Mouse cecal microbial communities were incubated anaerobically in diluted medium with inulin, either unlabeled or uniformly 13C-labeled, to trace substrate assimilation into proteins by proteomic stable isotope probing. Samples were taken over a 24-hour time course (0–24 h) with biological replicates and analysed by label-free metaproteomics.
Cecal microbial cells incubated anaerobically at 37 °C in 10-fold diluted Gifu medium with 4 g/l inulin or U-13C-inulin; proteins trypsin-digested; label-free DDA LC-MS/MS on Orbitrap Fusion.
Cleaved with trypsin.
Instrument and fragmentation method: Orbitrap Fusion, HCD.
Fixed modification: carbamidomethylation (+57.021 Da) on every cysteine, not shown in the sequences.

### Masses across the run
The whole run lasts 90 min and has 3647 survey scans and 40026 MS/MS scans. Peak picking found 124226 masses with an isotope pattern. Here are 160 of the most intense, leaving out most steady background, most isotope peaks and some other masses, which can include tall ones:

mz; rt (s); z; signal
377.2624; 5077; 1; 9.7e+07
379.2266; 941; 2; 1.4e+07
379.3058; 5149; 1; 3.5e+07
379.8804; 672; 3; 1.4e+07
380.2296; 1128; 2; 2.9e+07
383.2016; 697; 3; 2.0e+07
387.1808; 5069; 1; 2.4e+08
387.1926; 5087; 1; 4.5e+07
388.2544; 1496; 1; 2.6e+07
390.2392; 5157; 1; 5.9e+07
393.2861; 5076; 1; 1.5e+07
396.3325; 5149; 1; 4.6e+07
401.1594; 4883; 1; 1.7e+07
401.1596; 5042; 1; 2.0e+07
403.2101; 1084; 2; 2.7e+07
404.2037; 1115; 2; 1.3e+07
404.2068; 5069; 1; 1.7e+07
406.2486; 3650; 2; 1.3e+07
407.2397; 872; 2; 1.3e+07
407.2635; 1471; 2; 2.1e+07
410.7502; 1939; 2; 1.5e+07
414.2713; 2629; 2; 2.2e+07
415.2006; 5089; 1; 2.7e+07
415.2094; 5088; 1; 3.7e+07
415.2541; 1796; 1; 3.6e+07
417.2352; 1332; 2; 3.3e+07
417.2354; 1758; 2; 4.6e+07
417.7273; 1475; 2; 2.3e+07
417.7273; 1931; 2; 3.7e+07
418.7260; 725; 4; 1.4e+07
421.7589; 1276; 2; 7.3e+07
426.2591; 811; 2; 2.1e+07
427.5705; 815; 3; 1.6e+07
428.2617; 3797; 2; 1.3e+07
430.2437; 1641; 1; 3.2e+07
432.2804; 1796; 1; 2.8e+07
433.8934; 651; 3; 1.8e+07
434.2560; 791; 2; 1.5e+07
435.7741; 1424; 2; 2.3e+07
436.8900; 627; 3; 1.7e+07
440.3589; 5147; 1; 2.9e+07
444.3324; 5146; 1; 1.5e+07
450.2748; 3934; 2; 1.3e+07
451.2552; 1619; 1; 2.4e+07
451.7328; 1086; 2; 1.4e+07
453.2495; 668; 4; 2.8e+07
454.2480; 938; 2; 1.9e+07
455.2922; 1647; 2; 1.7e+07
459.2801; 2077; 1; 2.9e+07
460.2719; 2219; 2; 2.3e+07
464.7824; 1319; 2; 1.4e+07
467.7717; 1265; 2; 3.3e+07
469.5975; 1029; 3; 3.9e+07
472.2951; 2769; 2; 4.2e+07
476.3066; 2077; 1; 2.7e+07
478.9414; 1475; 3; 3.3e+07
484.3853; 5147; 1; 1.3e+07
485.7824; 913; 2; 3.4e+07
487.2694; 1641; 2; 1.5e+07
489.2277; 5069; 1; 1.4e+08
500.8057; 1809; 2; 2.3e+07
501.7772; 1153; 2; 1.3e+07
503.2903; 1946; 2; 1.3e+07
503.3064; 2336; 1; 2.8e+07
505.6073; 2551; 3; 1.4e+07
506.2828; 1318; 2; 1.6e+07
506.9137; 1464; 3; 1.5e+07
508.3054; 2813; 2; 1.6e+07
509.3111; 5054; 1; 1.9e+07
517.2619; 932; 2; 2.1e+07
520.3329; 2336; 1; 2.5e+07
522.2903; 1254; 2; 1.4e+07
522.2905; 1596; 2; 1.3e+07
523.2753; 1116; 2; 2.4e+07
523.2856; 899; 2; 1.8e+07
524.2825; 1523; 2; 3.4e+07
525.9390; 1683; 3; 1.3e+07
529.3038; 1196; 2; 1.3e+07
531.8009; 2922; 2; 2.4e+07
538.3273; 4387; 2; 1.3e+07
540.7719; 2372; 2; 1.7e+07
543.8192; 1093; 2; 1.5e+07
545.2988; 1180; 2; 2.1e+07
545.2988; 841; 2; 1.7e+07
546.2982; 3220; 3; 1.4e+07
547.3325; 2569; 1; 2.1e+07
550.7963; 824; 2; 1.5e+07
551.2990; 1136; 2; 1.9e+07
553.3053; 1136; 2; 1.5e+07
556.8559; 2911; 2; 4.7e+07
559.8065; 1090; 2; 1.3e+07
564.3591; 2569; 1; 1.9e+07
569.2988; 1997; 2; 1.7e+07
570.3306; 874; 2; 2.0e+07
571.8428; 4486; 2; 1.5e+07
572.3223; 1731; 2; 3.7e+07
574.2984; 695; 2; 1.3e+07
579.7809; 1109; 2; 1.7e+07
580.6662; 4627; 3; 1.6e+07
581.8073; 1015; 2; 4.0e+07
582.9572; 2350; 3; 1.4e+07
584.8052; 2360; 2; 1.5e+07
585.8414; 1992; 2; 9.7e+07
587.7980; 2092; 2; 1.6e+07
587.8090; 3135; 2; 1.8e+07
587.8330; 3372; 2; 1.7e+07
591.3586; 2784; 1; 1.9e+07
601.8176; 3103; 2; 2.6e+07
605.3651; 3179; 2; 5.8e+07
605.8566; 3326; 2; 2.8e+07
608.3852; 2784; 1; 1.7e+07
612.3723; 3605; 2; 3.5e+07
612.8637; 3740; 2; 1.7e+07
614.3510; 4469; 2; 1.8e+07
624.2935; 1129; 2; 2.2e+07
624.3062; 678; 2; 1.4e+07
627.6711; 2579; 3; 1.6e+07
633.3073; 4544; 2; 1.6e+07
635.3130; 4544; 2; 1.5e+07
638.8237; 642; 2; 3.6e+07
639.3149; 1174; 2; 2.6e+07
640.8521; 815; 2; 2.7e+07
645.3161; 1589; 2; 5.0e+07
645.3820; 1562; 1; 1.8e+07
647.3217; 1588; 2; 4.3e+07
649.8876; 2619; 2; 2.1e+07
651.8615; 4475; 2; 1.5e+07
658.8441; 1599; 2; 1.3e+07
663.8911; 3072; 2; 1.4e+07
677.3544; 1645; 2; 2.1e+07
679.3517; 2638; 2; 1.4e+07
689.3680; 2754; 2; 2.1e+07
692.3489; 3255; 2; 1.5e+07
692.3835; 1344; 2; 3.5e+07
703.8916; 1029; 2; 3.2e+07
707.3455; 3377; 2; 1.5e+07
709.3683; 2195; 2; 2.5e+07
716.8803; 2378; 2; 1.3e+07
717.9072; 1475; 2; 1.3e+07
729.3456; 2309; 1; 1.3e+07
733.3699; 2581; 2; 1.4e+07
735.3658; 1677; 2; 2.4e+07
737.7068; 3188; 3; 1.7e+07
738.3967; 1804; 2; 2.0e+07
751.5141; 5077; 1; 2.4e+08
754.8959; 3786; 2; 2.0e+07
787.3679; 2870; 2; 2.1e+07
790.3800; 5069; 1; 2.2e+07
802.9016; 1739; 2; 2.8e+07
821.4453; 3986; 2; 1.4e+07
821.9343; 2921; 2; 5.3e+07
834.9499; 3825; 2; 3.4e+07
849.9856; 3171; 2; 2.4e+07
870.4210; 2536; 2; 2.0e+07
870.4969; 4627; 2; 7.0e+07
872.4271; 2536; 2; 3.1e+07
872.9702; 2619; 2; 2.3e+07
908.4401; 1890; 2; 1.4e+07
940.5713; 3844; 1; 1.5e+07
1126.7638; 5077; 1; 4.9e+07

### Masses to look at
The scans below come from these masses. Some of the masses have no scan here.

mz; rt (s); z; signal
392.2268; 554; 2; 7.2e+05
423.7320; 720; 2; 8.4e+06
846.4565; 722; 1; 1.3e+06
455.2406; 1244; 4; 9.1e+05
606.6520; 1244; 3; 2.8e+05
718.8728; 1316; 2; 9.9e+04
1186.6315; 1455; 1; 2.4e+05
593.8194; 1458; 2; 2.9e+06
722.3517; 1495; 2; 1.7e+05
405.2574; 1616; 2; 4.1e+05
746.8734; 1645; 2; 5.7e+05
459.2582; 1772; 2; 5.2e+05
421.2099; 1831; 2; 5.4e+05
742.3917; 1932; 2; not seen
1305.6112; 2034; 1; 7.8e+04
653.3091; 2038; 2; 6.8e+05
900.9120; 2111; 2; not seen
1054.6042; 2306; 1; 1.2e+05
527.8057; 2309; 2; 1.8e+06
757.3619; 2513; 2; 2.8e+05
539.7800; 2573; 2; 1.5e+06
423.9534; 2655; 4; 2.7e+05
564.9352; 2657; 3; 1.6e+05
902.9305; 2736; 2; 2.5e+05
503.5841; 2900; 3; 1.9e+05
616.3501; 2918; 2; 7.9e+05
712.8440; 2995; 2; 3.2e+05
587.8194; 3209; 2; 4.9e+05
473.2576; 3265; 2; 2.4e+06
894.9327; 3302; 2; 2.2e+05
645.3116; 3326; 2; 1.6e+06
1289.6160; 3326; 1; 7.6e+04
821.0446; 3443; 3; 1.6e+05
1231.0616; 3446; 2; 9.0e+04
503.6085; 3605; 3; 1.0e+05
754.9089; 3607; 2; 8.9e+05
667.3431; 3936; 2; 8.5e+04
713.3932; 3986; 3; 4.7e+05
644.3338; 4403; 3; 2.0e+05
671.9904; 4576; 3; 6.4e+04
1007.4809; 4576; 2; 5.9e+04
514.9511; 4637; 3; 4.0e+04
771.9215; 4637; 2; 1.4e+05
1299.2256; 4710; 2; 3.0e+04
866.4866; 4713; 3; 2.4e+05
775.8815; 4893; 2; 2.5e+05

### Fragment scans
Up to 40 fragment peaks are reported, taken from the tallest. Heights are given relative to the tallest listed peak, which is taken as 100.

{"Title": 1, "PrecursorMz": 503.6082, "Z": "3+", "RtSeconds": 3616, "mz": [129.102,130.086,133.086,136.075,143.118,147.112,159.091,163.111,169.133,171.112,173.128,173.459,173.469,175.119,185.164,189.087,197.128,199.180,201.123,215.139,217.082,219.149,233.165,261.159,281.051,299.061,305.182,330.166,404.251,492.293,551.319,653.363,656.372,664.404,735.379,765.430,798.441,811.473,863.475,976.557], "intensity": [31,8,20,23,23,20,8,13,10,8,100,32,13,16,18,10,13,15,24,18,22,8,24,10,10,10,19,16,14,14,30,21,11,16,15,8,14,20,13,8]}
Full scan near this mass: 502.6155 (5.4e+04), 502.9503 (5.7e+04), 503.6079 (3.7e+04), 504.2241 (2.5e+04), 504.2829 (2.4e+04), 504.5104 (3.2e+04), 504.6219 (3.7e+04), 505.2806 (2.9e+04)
First choice: AVAQDGGVFLFVGTK
Match confidence: 99%
Other possibilities: none
Peak assignments: {"129.102": "y1-H2O", "551.319": "y5", "143.118": "a2", "811.473": "y7", "147.112": "y1", "305.182": "y3", "664.404": "y6", "404.251": "y4", "130.086": "y1-NH3", "171.112": "b2"}
Another precursor seems to contribute: SLSEILKNEGFIR, 3+, precursor 502.62. Ions: y1 175.119, b2 201.123, y4 492.293, y6 735.379, y7 863.475, y8 976.557

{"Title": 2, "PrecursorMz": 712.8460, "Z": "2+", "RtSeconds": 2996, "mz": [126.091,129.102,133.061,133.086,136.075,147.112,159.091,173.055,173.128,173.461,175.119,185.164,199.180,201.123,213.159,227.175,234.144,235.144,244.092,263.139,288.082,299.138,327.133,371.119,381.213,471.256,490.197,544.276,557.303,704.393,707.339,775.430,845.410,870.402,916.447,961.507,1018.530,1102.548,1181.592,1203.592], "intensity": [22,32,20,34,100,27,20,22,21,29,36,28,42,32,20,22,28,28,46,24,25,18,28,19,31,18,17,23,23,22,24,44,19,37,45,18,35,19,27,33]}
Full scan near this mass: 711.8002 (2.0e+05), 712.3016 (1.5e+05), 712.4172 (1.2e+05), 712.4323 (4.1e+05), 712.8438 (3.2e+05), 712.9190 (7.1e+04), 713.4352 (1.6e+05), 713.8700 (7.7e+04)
First choice: DQYGWATVTEVR
Match confidence: 99%
Other possibilities: none
Peak assignments: {"136.075": "imm. Y", "244.092": "b2", "775.430": "y7", "175.119": "y1", "1018.530": "y9", "1181.592": "y10", "704.393": "y6", "159.091": "imm. W", "961.507": "y8"}

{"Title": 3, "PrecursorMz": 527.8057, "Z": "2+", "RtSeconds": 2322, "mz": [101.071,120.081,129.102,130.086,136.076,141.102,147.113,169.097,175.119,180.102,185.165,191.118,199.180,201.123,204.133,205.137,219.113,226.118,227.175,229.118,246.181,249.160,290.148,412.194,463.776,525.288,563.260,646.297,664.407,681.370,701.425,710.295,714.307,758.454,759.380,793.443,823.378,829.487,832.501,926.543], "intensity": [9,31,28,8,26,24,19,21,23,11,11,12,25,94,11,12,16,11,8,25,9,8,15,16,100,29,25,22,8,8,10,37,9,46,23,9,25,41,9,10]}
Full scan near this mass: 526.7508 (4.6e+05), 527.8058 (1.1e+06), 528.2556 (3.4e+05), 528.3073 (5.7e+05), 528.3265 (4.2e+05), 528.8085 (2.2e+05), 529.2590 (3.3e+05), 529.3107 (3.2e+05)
First choice: GAPAGWVAVVK
Match confidence: 99%
Other possibilities: none
Peak assignments: {"463.776": "y9^2+", "758.454": "y7", "829.487": "y8", "129.102": "y1-H2O", "147.113": "y1", "412.194": "int(PAGW)", "226.118": "b3", "926.543": "y9", "246.181": "y2", "101.071": "a2", "130.086": "y1-NH3"}

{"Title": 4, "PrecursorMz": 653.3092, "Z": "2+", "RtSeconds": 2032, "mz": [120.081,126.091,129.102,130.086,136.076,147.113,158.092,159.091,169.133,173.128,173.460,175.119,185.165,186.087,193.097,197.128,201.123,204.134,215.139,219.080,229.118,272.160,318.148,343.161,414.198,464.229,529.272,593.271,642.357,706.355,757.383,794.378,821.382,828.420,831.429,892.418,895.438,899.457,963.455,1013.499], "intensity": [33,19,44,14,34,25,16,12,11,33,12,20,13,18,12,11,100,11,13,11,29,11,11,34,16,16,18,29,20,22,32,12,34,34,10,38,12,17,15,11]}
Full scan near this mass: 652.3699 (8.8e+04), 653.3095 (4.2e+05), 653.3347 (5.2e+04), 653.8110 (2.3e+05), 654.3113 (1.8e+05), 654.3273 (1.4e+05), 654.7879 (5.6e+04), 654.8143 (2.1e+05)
First choice: DLNAADIEAAM[Oxidation]R
Match confidence: 99%
Other possibilities: none
Peak assignments: {"201.123": "a2", "892.418": "y8", "828.420": "y8-CH4SO", "343.161": "b3", "821.382": "y7", "757.383": "y7-CH4SO", "229.118": "b2", "593.271": "y5", "706.355": "y6", "175.119": "y1", "642.357": "y6-CH4SO", "529.272": "y5-CH4SO", "186.087": "int(NA)", "899.457": "y9-CH4SO", "414.198": "b4", "464.229": "y4", "158.092": "y1-NH3", "963.455": "y9", "219.080": "int(AM[Oxidation])", "1013.499": "y10-CH4SO"}

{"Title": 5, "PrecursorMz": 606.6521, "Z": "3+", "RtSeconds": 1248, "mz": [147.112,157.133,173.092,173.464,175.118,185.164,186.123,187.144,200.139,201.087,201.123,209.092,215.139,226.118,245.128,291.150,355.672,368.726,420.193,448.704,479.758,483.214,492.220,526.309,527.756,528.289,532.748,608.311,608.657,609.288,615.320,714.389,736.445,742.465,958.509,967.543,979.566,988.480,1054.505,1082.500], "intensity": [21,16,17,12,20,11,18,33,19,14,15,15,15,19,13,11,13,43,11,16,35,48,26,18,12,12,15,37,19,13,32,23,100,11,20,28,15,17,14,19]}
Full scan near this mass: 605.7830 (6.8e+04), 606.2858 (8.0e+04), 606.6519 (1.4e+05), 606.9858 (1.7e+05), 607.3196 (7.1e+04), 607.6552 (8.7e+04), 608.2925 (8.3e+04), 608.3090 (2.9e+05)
First choice: REWHTEGSVPLHTLR
Match confidence: 99%
Other possibilities: none
Peak assignments: {"736.445": "y6", "483.214": "b8-H2O^2+", "368.726": "y6^2+", "187.144": "int(TL-CO)", "492.220": "b8^2+", "175.118": "y1", "1082.500": "b9", "526.309": "y4", "186.123": "y3-H2O^2+", "448.704": "b7^2+", "215.139": "int(TL)", "532.748": "b9-H2O^2+", "979.566": "y9", "1054.505": "a9", "609.288": "b4", "355.672": "b5^2+", "420.193": "b6^2+"}

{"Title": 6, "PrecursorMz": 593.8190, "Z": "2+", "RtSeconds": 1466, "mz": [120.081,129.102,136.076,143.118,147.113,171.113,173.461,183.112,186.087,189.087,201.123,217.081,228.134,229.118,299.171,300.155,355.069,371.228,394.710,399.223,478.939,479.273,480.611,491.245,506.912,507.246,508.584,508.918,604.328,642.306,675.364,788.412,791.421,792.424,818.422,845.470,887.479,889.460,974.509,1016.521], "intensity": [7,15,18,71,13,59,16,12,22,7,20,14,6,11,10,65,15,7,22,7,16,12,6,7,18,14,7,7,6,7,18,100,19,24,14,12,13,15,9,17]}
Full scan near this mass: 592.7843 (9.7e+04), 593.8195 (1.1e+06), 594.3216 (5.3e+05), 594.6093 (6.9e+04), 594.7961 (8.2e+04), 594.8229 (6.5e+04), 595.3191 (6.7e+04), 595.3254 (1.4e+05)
First choice: AVEVPTSQLDK
Match confidence: 90%
Other possibilities: none
Peak assignments: {"788.412": "y7", "143.118": "a2", "300.155": "b3", "171.113": "b2", "394.710": "y7^2+", "201.123": "int(VE-CO)", "1016.521": "y9", "129.102": "y1-H2O", "887.479": "y8", "147.113": "y1", "229.118": "int(VE)", "642.306": "int(PTSQLD)", "189.087": "int(TS)", "371.228": "a4", "399.223": "b4"}

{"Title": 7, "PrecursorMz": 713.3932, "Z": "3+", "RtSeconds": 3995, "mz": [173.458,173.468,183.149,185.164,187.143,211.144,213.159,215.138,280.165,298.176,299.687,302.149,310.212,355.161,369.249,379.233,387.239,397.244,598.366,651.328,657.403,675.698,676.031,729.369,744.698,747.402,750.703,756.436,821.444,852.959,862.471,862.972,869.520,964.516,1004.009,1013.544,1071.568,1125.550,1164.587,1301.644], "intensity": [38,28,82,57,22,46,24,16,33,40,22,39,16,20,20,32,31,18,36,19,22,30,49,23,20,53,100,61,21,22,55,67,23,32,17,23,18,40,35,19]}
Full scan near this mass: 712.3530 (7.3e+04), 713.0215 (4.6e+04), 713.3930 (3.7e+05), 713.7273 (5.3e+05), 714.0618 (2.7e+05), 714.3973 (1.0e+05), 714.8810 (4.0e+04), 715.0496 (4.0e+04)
First choice: LPGFPIVLHGASSVPQEYVK
Match confidence: 60%
Other possibilities: another sequence or form (prob. 40%)
Peak assignments: {"183.149": "a2", "862.471": "y7", "676.031": "y19^3+ M+1", "211.144": "b2", "302.149": "int(PGF)", "1164.587": "y11", "964.516": "y18^2+", "675.698": "y19^3+", "355.161": "int(PQE)", "651.328": "y12^2+", "1301.644": "y12", "310.212": "int(PIV)"}

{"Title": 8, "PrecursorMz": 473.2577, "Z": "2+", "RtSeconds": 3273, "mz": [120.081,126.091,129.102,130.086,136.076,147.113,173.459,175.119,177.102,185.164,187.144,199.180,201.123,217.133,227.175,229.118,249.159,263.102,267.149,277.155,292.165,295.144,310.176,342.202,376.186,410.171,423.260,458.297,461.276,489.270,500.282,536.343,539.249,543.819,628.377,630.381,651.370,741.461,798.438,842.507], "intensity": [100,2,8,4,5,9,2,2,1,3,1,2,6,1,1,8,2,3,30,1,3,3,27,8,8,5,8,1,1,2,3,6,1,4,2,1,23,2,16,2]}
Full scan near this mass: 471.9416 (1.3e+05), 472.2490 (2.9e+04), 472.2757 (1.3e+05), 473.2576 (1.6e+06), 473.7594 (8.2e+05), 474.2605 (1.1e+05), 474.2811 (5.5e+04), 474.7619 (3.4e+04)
First choice: FFDLYLK
Match confidence: 80%
Other possibilities: FFDLLYK (prob. 15%)
Peak assignments, taking the likeliest candidate: {"120.081": "imm. F", "267.149": "a2", "651.370": "y5", "798.438": "y6", "147.113": "y1", "423.260": "y3", "229.118": "int(DL)", "129.102": "y1-H2O", "376.186": "int(FDL)", "201.123": "int(DL-CO)", "536.343": "y4", "136.076": "imm. Y", "410.171": "b3", "130.086": "y1-NH3", "295.144": "b2", "263.102": "int(FD)", "249.159": "int(LY-CO)", "277.155": "int(LY)", "539.249": "int(FDLY)"}

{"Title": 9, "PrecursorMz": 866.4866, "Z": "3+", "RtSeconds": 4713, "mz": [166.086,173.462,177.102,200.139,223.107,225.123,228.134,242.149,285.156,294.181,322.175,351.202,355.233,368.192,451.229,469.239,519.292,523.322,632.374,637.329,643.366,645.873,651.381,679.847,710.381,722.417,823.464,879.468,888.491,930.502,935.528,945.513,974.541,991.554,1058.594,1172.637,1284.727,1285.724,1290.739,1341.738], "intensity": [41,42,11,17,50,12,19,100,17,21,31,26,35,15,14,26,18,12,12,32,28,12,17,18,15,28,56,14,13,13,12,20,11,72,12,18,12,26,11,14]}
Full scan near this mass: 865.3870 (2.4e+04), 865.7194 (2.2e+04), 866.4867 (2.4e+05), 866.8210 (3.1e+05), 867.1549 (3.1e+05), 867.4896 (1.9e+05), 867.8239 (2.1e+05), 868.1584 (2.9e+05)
First choice: LQIPAGAATPAPPVGPALGQAGINIVGF
Match confidence: 90%
Other possibilities: none
Peak assignments: {"242.149": "b2", "991.554": "b11", "823.464": "b9", "223.107": "y2", "166.086": "y1", "355.233": "b3", "322.175": "y3", "722.417": "b8", "351.202": "int(PPVG)", "469.239": "int(PAGAAT)", "294.181": "int(PPV)", "228.134": "int(IN)", "519.292": "int(PAPPVG)", "200.139": "int(IN-CO)", "651.381": "b7", "285.156": "int(GIN)", "368.192": "int(PAGAA)", "1341.738": "b15", "523.322": "b5", "225.123": "b2-NH3", "1284.727": "b14"}

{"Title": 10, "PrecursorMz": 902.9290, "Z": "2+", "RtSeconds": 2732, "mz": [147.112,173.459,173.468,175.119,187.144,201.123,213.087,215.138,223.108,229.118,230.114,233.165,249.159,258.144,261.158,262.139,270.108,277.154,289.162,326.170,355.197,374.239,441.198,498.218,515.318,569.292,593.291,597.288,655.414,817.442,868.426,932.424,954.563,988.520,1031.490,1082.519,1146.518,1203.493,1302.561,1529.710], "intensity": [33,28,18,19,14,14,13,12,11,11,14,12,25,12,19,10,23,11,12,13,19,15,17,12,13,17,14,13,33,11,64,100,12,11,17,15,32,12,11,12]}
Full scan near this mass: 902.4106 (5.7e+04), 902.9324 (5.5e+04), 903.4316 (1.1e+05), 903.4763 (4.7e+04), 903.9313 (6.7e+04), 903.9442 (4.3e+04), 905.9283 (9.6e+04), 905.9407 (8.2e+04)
First choice: YIGPDIDVPAGDM[Oxidation]GVGGR
Match confidence: 90%
Other possibilities: none
Peak assignments: {"932.424": "y10", "868.426": "y10-CH4SO", "1146.518": "y12", "249.159": "a2", "270.108": "int(GPD)", "175.119": "y1", "1031.490": "y11", "441.198": "int(PDID)", "1082.519": "y12-CH4SO", "326.170": "int(PDI)", "289.162": "y3", "277.154": "b2"}

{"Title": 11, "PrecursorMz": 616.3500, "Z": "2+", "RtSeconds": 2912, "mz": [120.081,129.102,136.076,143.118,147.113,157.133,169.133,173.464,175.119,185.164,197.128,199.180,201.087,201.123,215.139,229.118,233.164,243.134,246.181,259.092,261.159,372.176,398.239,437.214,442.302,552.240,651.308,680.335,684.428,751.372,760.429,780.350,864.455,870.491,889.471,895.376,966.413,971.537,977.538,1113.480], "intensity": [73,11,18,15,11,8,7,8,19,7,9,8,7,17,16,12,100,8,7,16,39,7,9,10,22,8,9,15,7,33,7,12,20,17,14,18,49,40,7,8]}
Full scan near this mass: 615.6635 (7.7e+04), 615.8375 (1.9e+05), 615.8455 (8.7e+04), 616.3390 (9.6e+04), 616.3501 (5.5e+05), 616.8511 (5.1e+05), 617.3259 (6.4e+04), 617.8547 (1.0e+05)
First choice: FLTGEELPVVK
Match confidence: 99%
Other possibilities: none
Peak assignments: {"233.164": "a2", "120.081": "imm. F", "971.537": "y9", "261.159": "b2", "442.302": "y4", "870.491": "y8", "215.139": "int(LT)", "259.092": "int(EE)", "147.113": "y1", "129.102": "y1-H2O", "197.128": "int(PV)", "243.134": "int(EL)", "684.428": "y6", "372.176": "int(EEL)", "246.181": "y2", "169.133": "int(PV-CO)"}

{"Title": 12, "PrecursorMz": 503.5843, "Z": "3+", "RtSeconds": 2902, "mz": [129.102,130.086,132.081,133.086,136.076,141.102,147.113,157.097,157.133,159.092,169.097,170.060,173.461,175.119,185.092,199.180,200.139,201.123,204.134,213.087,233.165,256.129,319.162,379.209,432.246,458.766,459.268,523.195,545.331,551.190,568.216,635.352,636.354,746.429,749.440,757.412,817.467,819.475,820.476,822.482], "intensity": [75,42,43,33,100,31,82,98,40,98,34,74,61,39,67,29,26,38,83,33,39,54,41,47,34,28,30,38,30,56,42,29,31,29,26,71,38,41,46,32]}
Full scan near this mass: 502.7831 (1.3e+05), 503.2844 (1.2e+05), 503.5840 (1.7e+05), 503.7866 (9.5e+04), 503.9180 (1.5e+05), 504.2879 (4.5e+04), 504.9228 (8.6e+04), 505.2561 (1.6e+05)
First choice: WEDHIAPDLLDGK
Match confidence: 99%
Other possibilities: none
Peak assignments: {"159.092": "imm. W", "204.134": "y2", "147.113": "y1", "129.102": "y1-H2O", "757.412": "y7", "379.209": "y7^2+", "568.216": "b4", "130.086": "y1-NH3", "319.162": "y3", "432.246": "y4", "545.331": "y5"}

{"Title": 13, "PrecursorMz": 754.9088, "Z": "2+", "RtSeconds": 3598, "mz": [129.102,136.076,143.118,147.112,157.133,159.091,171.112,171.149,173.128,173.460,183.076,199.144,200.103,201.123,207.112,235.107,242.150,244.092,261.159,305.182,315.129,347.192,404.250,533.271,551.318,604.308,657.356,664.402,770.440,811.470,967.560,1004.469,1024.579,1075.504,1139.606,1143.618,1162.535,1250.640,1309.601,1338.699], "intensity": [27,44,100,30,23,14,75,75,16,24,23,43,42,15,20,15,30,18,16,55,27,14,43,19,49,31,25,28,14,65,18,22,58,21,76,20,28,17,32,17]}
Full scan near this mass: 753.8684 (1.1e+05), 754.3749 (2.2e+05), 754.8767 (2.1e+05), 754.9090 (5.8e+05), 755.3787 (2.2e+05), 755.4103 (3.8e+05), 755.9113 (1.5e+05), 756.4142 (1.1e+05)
The same neutral mass as scan 1, at another charge and at about the same time. Shared peaks include scan 1's b2, y1, y3, y4, y5, y6 and y7.
First choice: AVAQDGGVFLFVGTK
Match confidence: 99%
Other possibilities: none
Peak assignments: {"143.118": "a2", "1139.606": "y11", "171.112": "b2", "811.470": "y7", "1024.579": "y10", "305.182": "y3", "551.318": "y5", "404.250": "y4", "200.103": "int(AQ)", "242.150": "b3", "147.112": "y1", "664.402": "y6", "129.102": "y1-H2O", "315.129": "int(AQD)", "967.560": "y9", "244.092": "int(QD)", "1338.699": "y13", "1250.640": "y12-NH3", "261.159": "int(FL)"}

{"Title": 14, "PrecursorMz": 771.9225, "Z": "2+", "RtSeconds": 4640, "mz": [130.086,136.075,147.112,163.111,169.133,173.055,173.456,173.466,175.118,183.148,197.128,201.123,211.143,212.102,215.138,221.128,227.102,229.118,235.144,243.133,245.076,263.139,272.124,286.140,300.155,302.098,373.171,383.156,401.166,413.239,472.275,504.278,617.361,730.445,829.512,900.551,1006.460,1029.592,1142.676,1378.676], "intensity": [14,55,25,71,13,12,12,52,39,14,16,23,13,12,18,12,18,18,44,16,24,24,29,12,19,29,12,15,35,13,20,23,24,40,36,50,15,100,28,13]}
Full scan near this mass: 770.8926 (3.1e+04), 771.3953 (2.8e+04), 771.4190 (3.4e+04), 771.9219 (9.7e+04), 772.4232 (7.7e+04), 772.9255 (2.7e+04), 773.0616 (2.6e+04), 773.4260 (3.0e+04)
First choice: VGDEIEAVILTLDR
Match confidence: 99%
Other possibilities: none
Peak assignments: {"1029.592": "y9", "900.551": "y8", "730.445": "y6", "175.118": "y1", "829.512": "y7", "401.166": "b4", "302.098": "int(GDE)", "272.124": "b3", "1142.676": "y10", "617.361": "y5", "504.278": "y4", "300.155": "int(EAV)", "383.156": "b4-H2O", "413.239": "int(IEAV)", "373.171": "a4"}

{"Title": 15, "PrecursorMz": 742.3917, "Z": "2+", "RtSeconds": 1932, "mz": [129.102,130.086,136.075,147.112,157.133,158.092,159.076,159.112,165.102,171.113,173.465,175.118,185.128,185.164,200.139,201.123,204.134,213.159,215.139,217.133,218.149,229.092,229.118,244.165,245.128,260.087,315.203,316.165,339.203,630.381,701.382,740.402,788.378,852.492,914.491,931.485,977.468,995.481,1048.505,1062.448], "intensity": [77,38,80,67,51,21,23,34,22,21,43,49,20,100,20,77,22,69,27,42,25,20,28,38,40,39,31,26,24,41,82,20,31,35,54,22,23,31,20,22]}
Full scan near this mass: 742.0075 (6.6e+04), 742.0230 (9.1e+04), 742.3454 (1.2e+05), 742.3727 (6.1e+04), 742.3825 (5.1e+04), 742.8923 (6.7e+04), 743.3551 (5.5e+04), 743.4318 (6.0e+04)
First choice: DINNINVPTTSPAK
Match confidence: 90%
Other possibilities: none
Peak assignments: {"701.382": "y7", "129.102": "y1-H2O", "201.123": "a2", "147.112": "y1", "914.491": "y9", "130.086": "y1-NH3", "315.203": "y3", "229.118": "b2", "218.149": "y2", "200.139": "y2-H2O"}

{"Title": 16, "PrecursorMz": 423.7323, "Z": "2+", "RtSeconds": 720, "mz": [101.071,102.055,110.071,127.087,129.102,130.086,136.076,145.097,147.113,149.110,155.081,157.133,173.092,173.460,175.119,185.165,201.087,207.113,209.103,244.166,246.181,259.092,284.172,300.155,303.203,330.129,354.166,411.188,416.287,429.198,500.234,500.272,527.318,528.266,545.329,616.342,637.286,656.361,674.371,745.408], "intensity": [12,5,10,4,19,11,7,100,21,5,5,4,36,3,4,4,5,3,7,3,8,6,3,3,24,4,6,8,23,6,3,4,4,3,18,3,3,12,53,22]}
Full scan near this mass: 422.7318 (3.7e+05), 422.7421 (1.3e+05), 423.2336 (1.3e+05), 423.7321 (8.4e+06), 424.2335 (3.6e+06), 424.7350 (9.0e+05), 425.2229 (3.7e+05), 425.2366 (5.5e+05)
First choice: TAEELGVK
Match confidence: 99%
Other possibilities: none
Peak assignments: {"145.097": "a2", "674.371": "y6", "173.092": "b2", "303.203": "y3", "416.287": "y4", "745.408": "y7", "147.113": "y1", "129.102": "y1-H2O", "545.329": "y5", "656.361": "y6-H2O", "130.086": "y1-NH3", "246.181": "y2", "429.198": "int(EELG)", "259.092": "int(EE)", "201.087": "int(AE)", "102.055": "imm. E", "155.081": "b2-H2O", "527.318": "y5-H2O", "330.129": "int(AEE)", "300.155": "int(ELG)"}

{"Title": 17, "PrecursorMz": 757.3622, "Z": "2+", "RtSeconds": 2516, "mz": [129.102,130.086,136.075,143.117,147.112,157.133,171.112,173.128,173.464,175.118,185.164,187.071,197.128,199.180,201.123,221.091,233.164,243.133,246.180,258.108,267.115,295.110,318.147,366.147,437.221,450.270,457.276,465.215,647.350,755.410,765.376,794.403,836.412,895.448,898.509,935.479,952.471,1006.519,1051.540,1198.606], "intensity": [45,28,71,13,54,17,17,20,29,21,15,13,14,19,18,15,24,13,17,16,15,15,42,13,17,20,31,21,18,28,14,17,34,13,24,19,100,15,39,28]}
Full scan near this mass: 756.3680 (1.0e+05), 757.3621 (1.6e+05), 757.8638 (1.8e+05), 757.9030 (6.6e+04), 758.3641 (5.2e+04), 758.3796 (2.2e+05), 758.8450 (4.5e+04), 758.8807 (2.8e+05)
First choice: YGTGEAVAFENIDK
Match confidence: 90%
Other possibilities: none
Peak assignments: {"136.075": "imm. Y", "147.112": "y1", "129.102": "y1-H2O", "836.412": "y7", "130.086": "y1-NH3", "935.479": "y8", "258.108": "int(GEA)", "1006.519": "y9", "221.091": "b2", "765.376": "y6"}

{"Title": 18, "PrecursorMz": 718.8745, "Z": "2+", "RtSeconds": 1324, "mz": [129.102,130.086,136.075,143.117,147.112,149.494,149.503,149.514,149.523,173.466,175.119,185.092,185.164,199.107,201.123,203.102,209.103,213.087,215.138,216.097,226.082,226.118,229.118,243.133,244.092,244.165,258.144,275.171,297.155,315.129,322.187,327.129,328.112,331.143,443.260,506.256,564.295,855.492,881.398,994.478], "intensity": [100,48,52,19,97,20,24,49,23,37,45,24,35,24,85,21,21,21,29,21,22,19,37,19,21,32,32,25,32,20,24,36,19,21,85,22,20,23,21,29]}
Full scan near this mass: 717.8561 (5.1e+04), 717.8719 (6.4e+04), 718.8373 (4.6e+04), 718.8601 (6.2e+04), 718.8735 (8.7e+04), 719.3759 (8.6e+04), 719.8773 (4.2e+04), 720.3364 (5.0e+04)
First choice: ESEVHADLLPAQK
Match confidence: 90%
Other possibilities: none
Peak assignments: {"129.102": "y1-H2O", "147.112": "y1", "443.260": "y4", "130.086": "y1-NH3", "297.155": "int(PAQ)", "258.144": "y2-NH3", "994.478": "b9", "275.171": "y2", "855.492": "y8", "881.398": "b8", "328.112": "b3-H2O"}

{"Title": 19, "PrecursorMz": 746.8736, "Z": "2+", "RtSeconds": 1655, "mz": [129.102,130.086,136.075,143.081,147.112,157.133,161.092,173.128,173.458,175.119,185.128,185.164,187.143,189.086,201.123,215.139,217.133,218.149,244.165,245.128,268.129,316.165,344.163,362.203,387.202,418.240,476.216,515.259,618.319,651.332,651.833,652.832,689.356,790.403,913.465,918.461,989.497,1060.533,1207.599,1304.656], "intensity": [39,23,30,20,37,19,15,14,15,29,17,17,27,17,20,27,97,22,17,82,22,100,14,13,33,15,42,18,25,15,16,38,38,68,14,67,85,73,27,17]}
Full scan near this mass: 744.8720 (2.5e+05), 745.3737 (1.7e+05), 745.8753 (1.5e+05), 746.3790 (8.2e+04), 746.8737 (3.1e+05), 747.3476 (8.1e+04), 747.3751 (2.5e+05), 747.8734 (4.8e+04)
First choice: STPFAAQTAAETAAR
Match confidence: 99%
Other possibilities: none
Peak assignments: {"316.165": "int(PFA)", "217.133": "int(PF-CO)", "989.497": "y10", "245.128": "int(PF)", "1060.533": "y11", "790.403": "y8", "918.461": "y9", "689.356": "y7", "652.832": "y13^2+", "387.202": "int(PFAA)", "175.119": "y1", "1207.599": "y12", "618.319": "y6", "268.129": "b3-H2O", "143.081": "int(AA)", "515.259": "int(PFAAQ)", "1304.656": "y13", "189.086": "b2", "161.092": "a2", "418.240": "y4"}

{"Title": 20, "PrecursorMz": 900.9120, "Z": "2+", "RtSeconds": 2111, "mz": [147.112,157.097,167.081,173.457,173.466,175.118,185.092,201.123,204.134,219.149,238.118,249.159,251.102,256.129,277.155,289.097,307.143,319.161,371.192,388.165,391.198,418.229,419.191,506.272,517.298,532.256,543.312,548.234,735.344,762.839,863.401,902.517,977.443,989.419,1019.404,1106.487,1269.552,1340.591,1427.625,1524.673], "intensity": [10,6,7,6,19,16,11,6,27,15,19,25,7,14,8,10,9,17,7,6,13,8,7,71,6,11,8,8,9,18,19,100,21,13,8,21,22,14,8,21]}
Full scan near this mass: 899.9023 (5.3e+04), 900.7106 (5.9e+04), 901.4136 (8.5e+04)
First choice: YLPSAYENGANDPYAR
Match confidence: 99%
Other possibilities: none
Peak assignments: {"506.272": "y4", "249.159": "a2", "1269.552": "y11", "977.443": "y9", "1524.673": "y14", "1106.487": "y10", "238.118": "int(PSA-H2O)", "863.401": "y8", "762.839": "y14^2+", "175.118": "y1", "1340.591": "y12", "256.129": "int(PSA)", "185.092": "int(PS)", "735.344": "y6", "1427.625": "y13", "548.234": "int(PSAYE)", "277.155": "b2", "167.081": "int(PS-H2O)", "419.191": "int(PSAY)", "157.097": "int(PS-CO)"}

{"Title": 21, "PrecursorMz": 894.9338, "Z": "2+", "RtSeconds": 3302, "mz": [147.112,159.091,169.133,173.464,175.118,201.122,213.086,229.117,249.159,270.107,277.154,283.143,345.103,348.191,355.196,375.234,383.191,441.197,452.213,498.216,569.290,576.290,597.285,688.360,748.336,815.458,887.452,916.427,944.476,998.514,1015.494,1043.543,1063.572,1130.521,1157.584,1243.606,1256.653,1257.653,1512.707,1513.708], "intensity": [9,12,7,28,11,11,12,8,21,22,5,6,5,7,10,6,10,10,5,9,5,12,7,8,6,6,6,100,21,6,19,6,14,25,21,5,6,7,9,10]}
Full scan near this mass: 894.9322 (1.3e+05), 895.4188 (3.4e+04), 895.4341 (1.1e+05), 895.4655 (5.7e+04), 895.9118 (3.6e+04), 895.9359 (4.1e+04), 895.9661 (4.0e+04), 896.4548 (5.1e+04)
Compared with scan 10, this peptide measures about 15.99 Da lighter. The peaks in common include that scan's b2 and y1. Moved by the same mass: scan 10's y10 to 916.427, y11 to 1015.494, y12 to 1130.521.
First choice: YIGPDIDVPAGDMGVGGR
Match confidence: 90%
Other possibilities: none
Peak assignments: {"916.427": "y10", "1130.521": "y12", "270.107": "int(GPD)", "249.159": "a2", "1015.494": "y11", "213.086": "int(PD)", "576.290": "y6", "175.118": "y1", "201.122": "int(DI-CO)", "441.197": "int(PDID)", "1513.708": "y16 M+1", "383.191": "int(IGPD)", "1512.707": "y16", "229.117": "int(DI)", "748.336": "y8", "1243.606": "y13", "277.154": "b2"}

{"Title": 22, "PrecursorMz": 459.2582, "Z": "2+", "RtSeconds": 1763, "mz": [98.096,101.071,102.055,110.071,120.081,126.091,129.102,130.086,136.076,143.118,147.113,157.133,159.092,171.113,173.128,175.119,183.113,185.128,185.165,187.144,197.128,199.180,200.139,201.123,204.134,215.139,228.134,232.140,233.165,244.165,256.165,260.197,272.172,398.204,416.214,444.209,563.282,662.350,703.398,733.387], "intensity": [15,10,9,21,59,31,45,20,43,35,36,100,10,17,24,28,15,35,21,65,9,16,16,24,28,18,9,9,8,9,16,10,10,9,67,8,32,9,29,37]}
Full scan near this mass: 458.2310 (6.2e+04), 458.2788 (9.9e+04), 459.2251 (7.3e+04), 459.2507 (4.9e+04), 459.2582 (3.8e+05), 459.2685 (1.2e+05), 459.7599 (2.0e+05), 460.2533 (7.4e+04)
First choice: AIAVFPDGK
Match confidence: 99%
Other possibilities: none
Peak assignments: {"157.133": "a2", "416.214": "y4", "120.081": "imm. F", "129.102": "y1-H2O", "733.387": "y7", "147.113": "y1", "143.118": "int(AV-CO)", "185.128": "b2", "563.282": "y5", "204.134": "y2", "130.086": "y1-NH3", "171.113": "int(AV)", "256.165": "b3", "662.350": "y6", "398.204": "y4-H2O"}

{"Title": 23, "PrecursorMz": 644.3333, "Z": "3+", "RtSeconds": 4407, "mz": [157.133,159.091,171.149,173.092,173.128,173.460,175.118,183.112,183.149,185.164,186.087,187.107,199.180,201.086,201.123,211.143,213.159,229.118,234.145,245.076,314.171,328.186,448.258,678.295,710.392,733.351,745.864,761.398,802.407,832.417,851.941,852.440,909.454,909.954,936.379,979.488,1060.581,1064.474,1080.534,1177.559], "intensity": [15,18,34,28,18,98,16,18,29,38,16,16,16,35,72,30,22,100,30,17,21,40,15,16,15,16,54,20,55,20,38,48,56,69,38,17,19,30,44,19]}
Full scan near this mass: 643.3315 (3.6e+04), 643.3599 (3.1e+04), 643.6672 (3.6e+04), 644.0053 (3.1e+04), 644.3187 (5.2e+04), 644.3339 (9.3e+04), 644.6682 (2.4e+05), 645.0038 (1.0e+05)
First choice: IDVIAELLKEEAEDESK
Match confidence: 99%
Other possibilities: none
Peak assignments: {"229.118": "b2", "201.123": "a2", "909.954": "y16^2+ M+1", "909.454": "y16^2+", "802.407": "y14^2+", "745.864": "y13^2+", "852.440": "y15^2+ M+1", "328.186": "b3", "851.941": "y15^2+", "936.379": "y8", "185.164": "int(VI-CO)", "201.086": "int(AE)", "234.145": "y2", "1064.474": "y9", "173.092": "y3-H2O^2+", "213.159": "int(VI)", "314.171": "int(IAE)", "1177.559": "y10", "245.076": "int(ED)", "678.295": "y6"}

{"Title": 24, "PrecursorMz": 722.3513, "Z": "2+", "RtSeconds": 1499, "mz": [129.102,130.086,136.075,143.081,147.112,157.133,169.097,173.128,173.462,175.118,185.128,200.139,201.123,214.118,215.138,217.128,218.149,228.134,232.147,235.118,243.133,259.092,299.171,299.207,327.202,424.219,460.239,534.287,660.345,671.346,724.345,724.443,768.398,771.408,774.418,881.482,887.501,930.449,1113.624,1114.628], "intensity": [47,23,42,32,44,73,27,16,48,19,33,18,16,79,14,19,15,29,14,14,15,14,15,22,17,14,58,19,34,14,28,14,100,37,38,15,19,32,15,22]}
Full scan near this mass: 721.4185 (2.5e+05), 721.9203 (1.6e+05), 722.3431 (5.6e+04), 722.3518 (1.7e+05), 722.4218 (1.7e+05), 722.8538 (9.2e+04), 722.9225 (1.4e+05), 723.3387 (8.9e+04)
First choice: no reliable match

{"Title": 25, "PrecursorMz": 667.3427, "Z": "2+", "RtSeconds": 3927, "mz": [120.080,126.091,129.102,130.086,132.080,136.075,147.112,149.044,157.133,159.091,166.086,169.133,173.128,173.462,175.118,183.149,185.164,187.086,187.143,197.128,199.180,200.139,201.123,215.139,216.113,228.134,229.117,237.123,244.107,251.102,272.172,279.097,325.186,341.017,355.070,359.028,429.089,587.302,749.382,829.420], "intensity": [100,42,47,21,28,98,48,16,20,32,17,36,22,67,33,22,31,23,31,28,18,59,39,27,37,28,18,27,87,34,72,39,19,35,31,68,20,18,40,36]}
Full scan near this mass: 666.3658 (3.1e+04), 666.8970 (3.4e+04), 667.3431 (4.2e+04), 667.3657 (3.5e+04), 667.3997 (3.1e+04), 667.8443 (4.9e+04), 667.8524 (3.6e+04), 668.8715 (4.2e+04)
First choice: GWIDLPINYDK
Match confidence: 70%
Other possibilities: another sequence or form (prob. 30%)
Peak assignments: {"136.075": "imm. Y", "244.107": "b2", "147.112": "y1", "129.102": "y1-H2O", "749.382": "y6", "216.113": "a2", "159.091": "imm. W", "130.086": "y1-NH3", "325.186": "int(PIN)"}

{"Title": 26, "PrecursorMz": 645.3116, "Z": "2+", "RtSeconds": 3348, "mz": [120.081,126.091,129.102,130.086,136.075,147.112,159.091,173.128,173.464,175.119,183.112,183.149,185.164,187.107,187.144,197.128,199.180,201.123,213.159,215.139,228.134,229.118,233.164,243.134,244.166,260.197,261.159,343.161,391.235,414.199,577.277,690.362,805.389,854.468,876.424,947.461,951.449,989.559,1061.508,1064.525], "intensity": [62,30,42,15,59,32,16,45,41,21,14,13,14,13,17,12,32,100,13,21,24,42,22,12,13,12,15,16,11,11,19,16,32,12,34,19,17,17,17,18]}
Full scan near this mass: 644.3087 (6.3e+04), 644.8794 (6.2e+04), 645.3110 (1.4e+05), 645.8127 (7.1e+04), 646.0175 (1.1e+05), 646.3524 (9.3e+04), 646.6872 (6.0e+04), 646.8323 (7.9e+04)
Relative to scan 4, the neutral mass is about 16.00 Da lighter. Shared peaks include that scan's b2, b3, b4 and y1. Moved by the same mass: scan 4's y5 to 577.277, y6 to 690.362, y7 to 805.389, y8 to 876.424, y9 to 947.461.
First choice: DLNAADIEAAMR
Match confidence: 99%
Other possibilities: none
Peak assignments: {"201.123": "a2", "229.118": "b2", "876.424": "y8", "805.389": "y7", "175.119": "y1", "577.277": "y5", "947.461": "y9", "1061.508": "y10", "343.161": "b3", "690.362": "y6", "414.199": "b4"}

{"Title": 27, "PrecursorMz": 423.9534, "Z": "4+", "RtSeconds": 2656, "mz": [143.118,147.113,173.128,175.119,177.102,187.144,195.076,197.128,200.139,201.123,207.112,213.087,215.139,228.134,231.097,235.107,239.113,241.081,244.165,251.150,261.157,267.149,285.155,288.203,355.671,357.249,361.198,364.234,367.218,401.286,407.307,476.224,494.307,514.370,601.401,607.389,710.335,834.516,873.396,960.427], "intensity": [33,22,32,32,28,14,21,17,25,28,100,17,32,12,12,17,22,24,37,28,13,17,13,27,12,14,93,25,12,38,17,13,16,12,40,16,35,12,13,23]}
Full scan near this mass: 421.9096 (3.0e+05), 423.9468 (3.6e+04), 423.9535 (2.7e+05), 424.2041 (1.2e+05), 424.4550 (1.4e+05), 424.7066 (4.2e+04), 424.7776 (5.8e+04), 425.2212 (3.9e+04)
First choice: LSFFTHSYPHDWR
Match confidence: 99%
Other possibilities: none
Peak assignments: {"361.198": "y2", "710.335": "y5", "173.128": "a2", "175.119": "y1", "201.123": "b2", "960.427": "y7", "476.224": "y3", "873.396": "y6", "355.671": "y5^2+"}

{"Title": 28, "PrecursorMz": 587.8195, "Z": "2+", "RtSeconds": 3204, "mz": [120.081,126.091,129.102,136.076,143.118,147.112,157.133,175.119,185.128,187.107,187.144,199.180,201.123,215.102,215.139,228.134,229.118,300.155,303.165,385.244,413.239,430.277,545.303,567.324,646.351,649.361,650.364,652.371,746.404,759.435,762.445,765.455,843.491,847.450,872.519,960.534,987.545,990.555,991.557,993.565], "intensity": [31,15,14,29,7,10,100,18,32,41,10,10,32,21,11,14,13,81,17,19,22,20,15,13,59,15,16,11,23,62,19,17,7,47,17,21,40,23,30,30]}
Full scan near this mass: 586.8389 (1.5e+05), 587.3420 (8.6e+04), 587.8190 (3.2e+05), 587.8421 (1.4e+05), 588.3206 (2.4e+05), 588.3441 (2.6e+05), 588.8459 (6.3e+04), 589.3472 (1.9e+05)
First choice: DVITSLELER
Match confidence: 80%
Other possibilities: another sequence or form (prob. 20%)
Peak assignments: {"847.450": "y7", "187.107": "a2", "746.404": "y6", "960.534": "y8", "215.102": "b2", "175.119": "y1"}

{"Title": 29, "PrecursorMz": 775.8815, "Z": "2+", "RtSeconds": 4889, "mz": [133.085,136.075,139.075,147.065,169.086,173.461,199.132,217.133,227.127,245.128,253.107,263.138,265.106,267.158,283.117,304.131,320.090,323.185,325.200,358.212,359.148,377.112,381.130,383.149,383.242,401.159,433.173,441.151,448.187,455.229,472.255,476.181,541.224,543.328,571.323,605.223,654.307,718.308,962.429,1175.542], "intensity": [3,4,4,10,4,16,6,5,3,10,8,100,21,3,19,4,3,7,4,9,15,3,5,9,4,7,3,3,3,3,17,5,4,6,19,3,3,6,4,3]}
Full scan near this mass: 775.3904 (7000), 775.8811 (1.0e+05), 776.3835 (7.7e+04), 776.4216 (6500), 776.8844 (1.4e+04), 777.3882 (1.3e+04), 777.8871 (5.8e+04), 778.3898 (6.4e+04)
First choice: GDM[Oxidation]GVEIPFINVPF
Match confidence: 99%
Other possibilities: none
Peak assignments: {"263.138": "y2", "571.323": "int(PFINV)", "472.255": "int(PFIN)", "245.128": "y2-H2O", "358.212": "int(IPF)", "718.308": "b7", "476.181": "b5", "962.429": "b9", "304.131": "int(M[Oxidation]GV)", "541.224": "b6-CH4SO", "605.223": "b6", "320.090": "b3", "433.173": "int(M[Oxidation]GVE)", "448.187": "a5", "654.307": "b7-CH4SO", "377.112": "b4"}

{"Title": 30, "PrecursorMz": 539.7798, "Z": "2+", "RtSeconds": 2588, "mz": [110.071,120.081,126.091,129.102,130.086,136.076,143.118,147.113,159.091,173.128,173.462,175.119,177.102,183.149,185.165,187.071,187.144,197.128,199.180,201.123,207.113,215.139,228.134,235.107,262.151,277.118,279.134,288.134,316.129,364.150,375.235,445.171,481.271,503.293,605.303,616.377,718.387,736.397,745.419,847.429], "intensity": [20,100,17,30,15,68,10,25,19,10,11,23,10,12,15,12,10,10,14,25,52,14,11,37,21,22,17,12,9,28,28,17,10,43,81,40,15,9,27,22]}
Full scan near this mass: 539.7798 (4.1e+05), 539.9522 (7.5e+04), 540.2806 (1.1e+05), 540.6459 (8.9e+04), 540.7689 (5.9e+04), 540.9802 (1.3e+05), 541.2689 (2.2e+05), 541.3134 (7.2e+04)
First choice: EGFELQLSR
Match confidence: 99%
Other possibilities: none
Peak assignments: {"120.081": "imm. F", "503.293": "y4", "616.377": "y5", "375.235": "y3", "745.419": "y6", "175.119": "y1", "262.151": "y2", "445.171": "b4-H2O", "187.071": "b2", "316.129": "b3-H2O"}

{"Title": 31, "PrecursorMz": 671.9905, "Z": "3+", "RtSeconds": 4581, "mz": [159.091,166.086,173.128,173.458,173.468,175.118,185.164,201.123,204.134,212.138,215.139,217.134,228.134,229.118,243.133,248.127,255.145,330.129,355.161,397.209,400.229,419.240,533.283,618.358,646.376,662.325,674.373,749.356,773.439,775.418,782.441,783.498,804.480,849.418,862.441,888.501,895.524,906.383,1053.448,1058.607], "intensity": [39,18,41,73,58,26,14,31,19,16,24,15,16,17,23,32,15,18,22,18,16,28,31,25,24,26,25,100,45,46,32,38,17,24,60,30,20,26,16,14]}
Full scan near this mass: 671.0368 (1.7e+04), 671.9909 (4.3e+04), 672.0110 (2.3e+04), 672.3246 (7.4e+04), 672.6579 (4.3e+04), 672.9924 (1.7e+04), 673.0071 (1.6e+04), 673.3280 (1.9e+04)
First choice: YQDQEIEFVISEFNPR
Match confidence: 90%
Other possibilities: none
Peak assignments: {"749.356": "y6", "862.441": "y7", "533.283": "y4", "906.383": "b7", "175.118": "y1", "662.325": "y5", "1053.448": "b8", "255.145": "y2-NH3"}

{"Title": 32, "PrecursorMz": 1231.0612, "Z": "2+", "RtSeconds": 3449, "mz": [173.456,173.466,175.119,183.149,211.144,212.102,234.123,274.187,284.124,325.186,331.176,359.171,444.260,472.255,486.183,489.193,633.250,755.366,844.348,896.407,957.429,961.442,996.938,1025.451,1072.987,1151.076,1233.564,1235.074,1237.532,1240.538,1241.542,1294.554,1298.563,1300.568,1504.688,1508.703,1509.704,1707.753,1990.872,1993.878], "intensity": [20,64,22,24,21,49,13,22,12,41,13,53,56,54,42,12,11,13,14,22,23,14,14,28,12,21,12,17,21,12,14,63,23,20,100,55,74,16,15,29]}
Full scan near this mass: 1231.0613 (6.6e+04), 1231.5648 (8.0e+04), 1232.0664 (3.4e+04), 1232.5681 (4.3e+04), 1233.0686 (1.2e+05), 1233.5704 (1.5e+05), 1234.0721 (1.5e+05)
First choice: LPNFPADSDPIGPDESYNEEVR
Match confidence: 99%
Other possibilities: none
Peak assignments: {"1504.688": "y13", "1294.554": "y11", "444.260": "a4", "472.255": "b4", "359.171": "int(PNF)", "486.183": "int(PADSD)", "325.186": "b3", "1025.451": "y8", "183.149": "a2", "957.429": "b9", "175.119": "y1", "896.407": "y7", "274.187": "y2", "1237.532": "y10", "211.144": "b2", "755.366": "b7", "284.124": "int(PAD)"}

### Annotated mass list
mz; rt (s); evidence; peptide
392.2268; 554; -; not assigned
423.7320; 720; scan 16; TAEELGVK
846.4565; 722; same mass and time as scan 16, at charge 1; TAEELGVK
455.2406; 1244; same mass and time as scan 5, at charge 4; REWHTEGSVPLHTLR
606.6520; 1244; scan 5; REWHTEGSVPLHTLR
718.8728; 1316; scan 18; ESEVHADLLPAQK
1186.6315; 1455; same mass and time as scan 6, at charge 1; AVEVPTSQLDK
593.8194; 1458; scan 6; AVEVPTSQLDK
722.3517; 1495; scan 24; not assigned
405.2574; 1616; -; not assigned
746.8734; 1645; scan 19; STPFAAQTAAETAAR
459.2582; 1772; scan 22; AIAVFPDGK
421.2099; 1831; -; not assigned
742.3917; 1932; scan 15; DINNINVPTTSPAK
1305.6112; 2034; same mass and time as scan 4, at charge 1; DLNAADIEAAM[Oxidation]R
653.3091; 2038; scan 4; DLNAADIEAAM[Oxidation]R
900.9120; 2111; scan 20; YLPSAYENGANDPYAR
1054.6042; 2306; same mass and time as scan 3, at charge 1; GAPAGWVAVVK
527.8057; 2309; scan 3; GAPAGWVAVVK
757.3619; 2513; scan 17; YGTGEAVAFENIDK
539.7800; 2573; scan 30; EGFELQLSR
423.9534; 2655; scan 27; LSFFTHSYPHDWR
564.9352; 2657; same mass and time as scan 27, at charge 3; LSFFTHSYPHDWR
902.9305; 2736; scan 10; YIGPDIDVPAGDM[Oxidation]GVGGR
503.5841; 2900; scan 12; WEDHIAPDLLDGK
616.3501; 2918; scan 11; FLTGEELPVVK
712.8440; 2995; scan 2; DQYGWATVTEVR
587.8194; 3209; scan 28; DVITSLELER (uncertain)
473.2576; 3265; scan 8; FFDLYLK (uncertain)
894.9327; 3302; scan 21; YIGPDIDVPAGDMGVGGR
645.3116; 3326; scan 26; DLNAADIEAAMR
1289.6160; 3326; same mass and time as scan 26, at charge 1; DLNAADIEAAMR
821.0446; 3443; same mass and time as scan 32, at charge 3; LPNFPADSDPIGPDESYNEEVR
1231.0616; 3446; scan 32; LPNFPADSDPIGPDESYNEEVR
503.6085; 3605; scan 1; AVAQDGGVFLFVGTK
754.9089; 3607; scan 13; AVAQDGGVFLFVGTK
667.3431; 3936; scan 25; GWIDLPINYDK (uncertain)
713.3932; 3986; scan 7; LPGFPIVLHGASSVPQEYVK (uncertain)
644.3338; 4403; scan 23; IDVIAELLKEEAEDESK
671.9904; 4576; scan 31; YQDQEIEFVISEFNPR
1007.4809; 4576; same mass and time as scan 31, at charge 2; YQDQEIEFVISEFNPR
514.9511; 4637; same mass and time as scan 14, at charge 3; VGDEIEAVILTLDR
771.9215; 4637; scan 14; VGDEIEAVILTLDR
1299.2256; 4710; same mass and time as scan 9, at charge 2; LQIPAGAATPAPPVGPALGQAGINIVGF
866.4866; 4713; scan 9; LQIPAGAATPAPPVGPALGQAGINIVGF
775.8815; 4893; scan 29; GDM[Oxidation]GVEIPFINVPF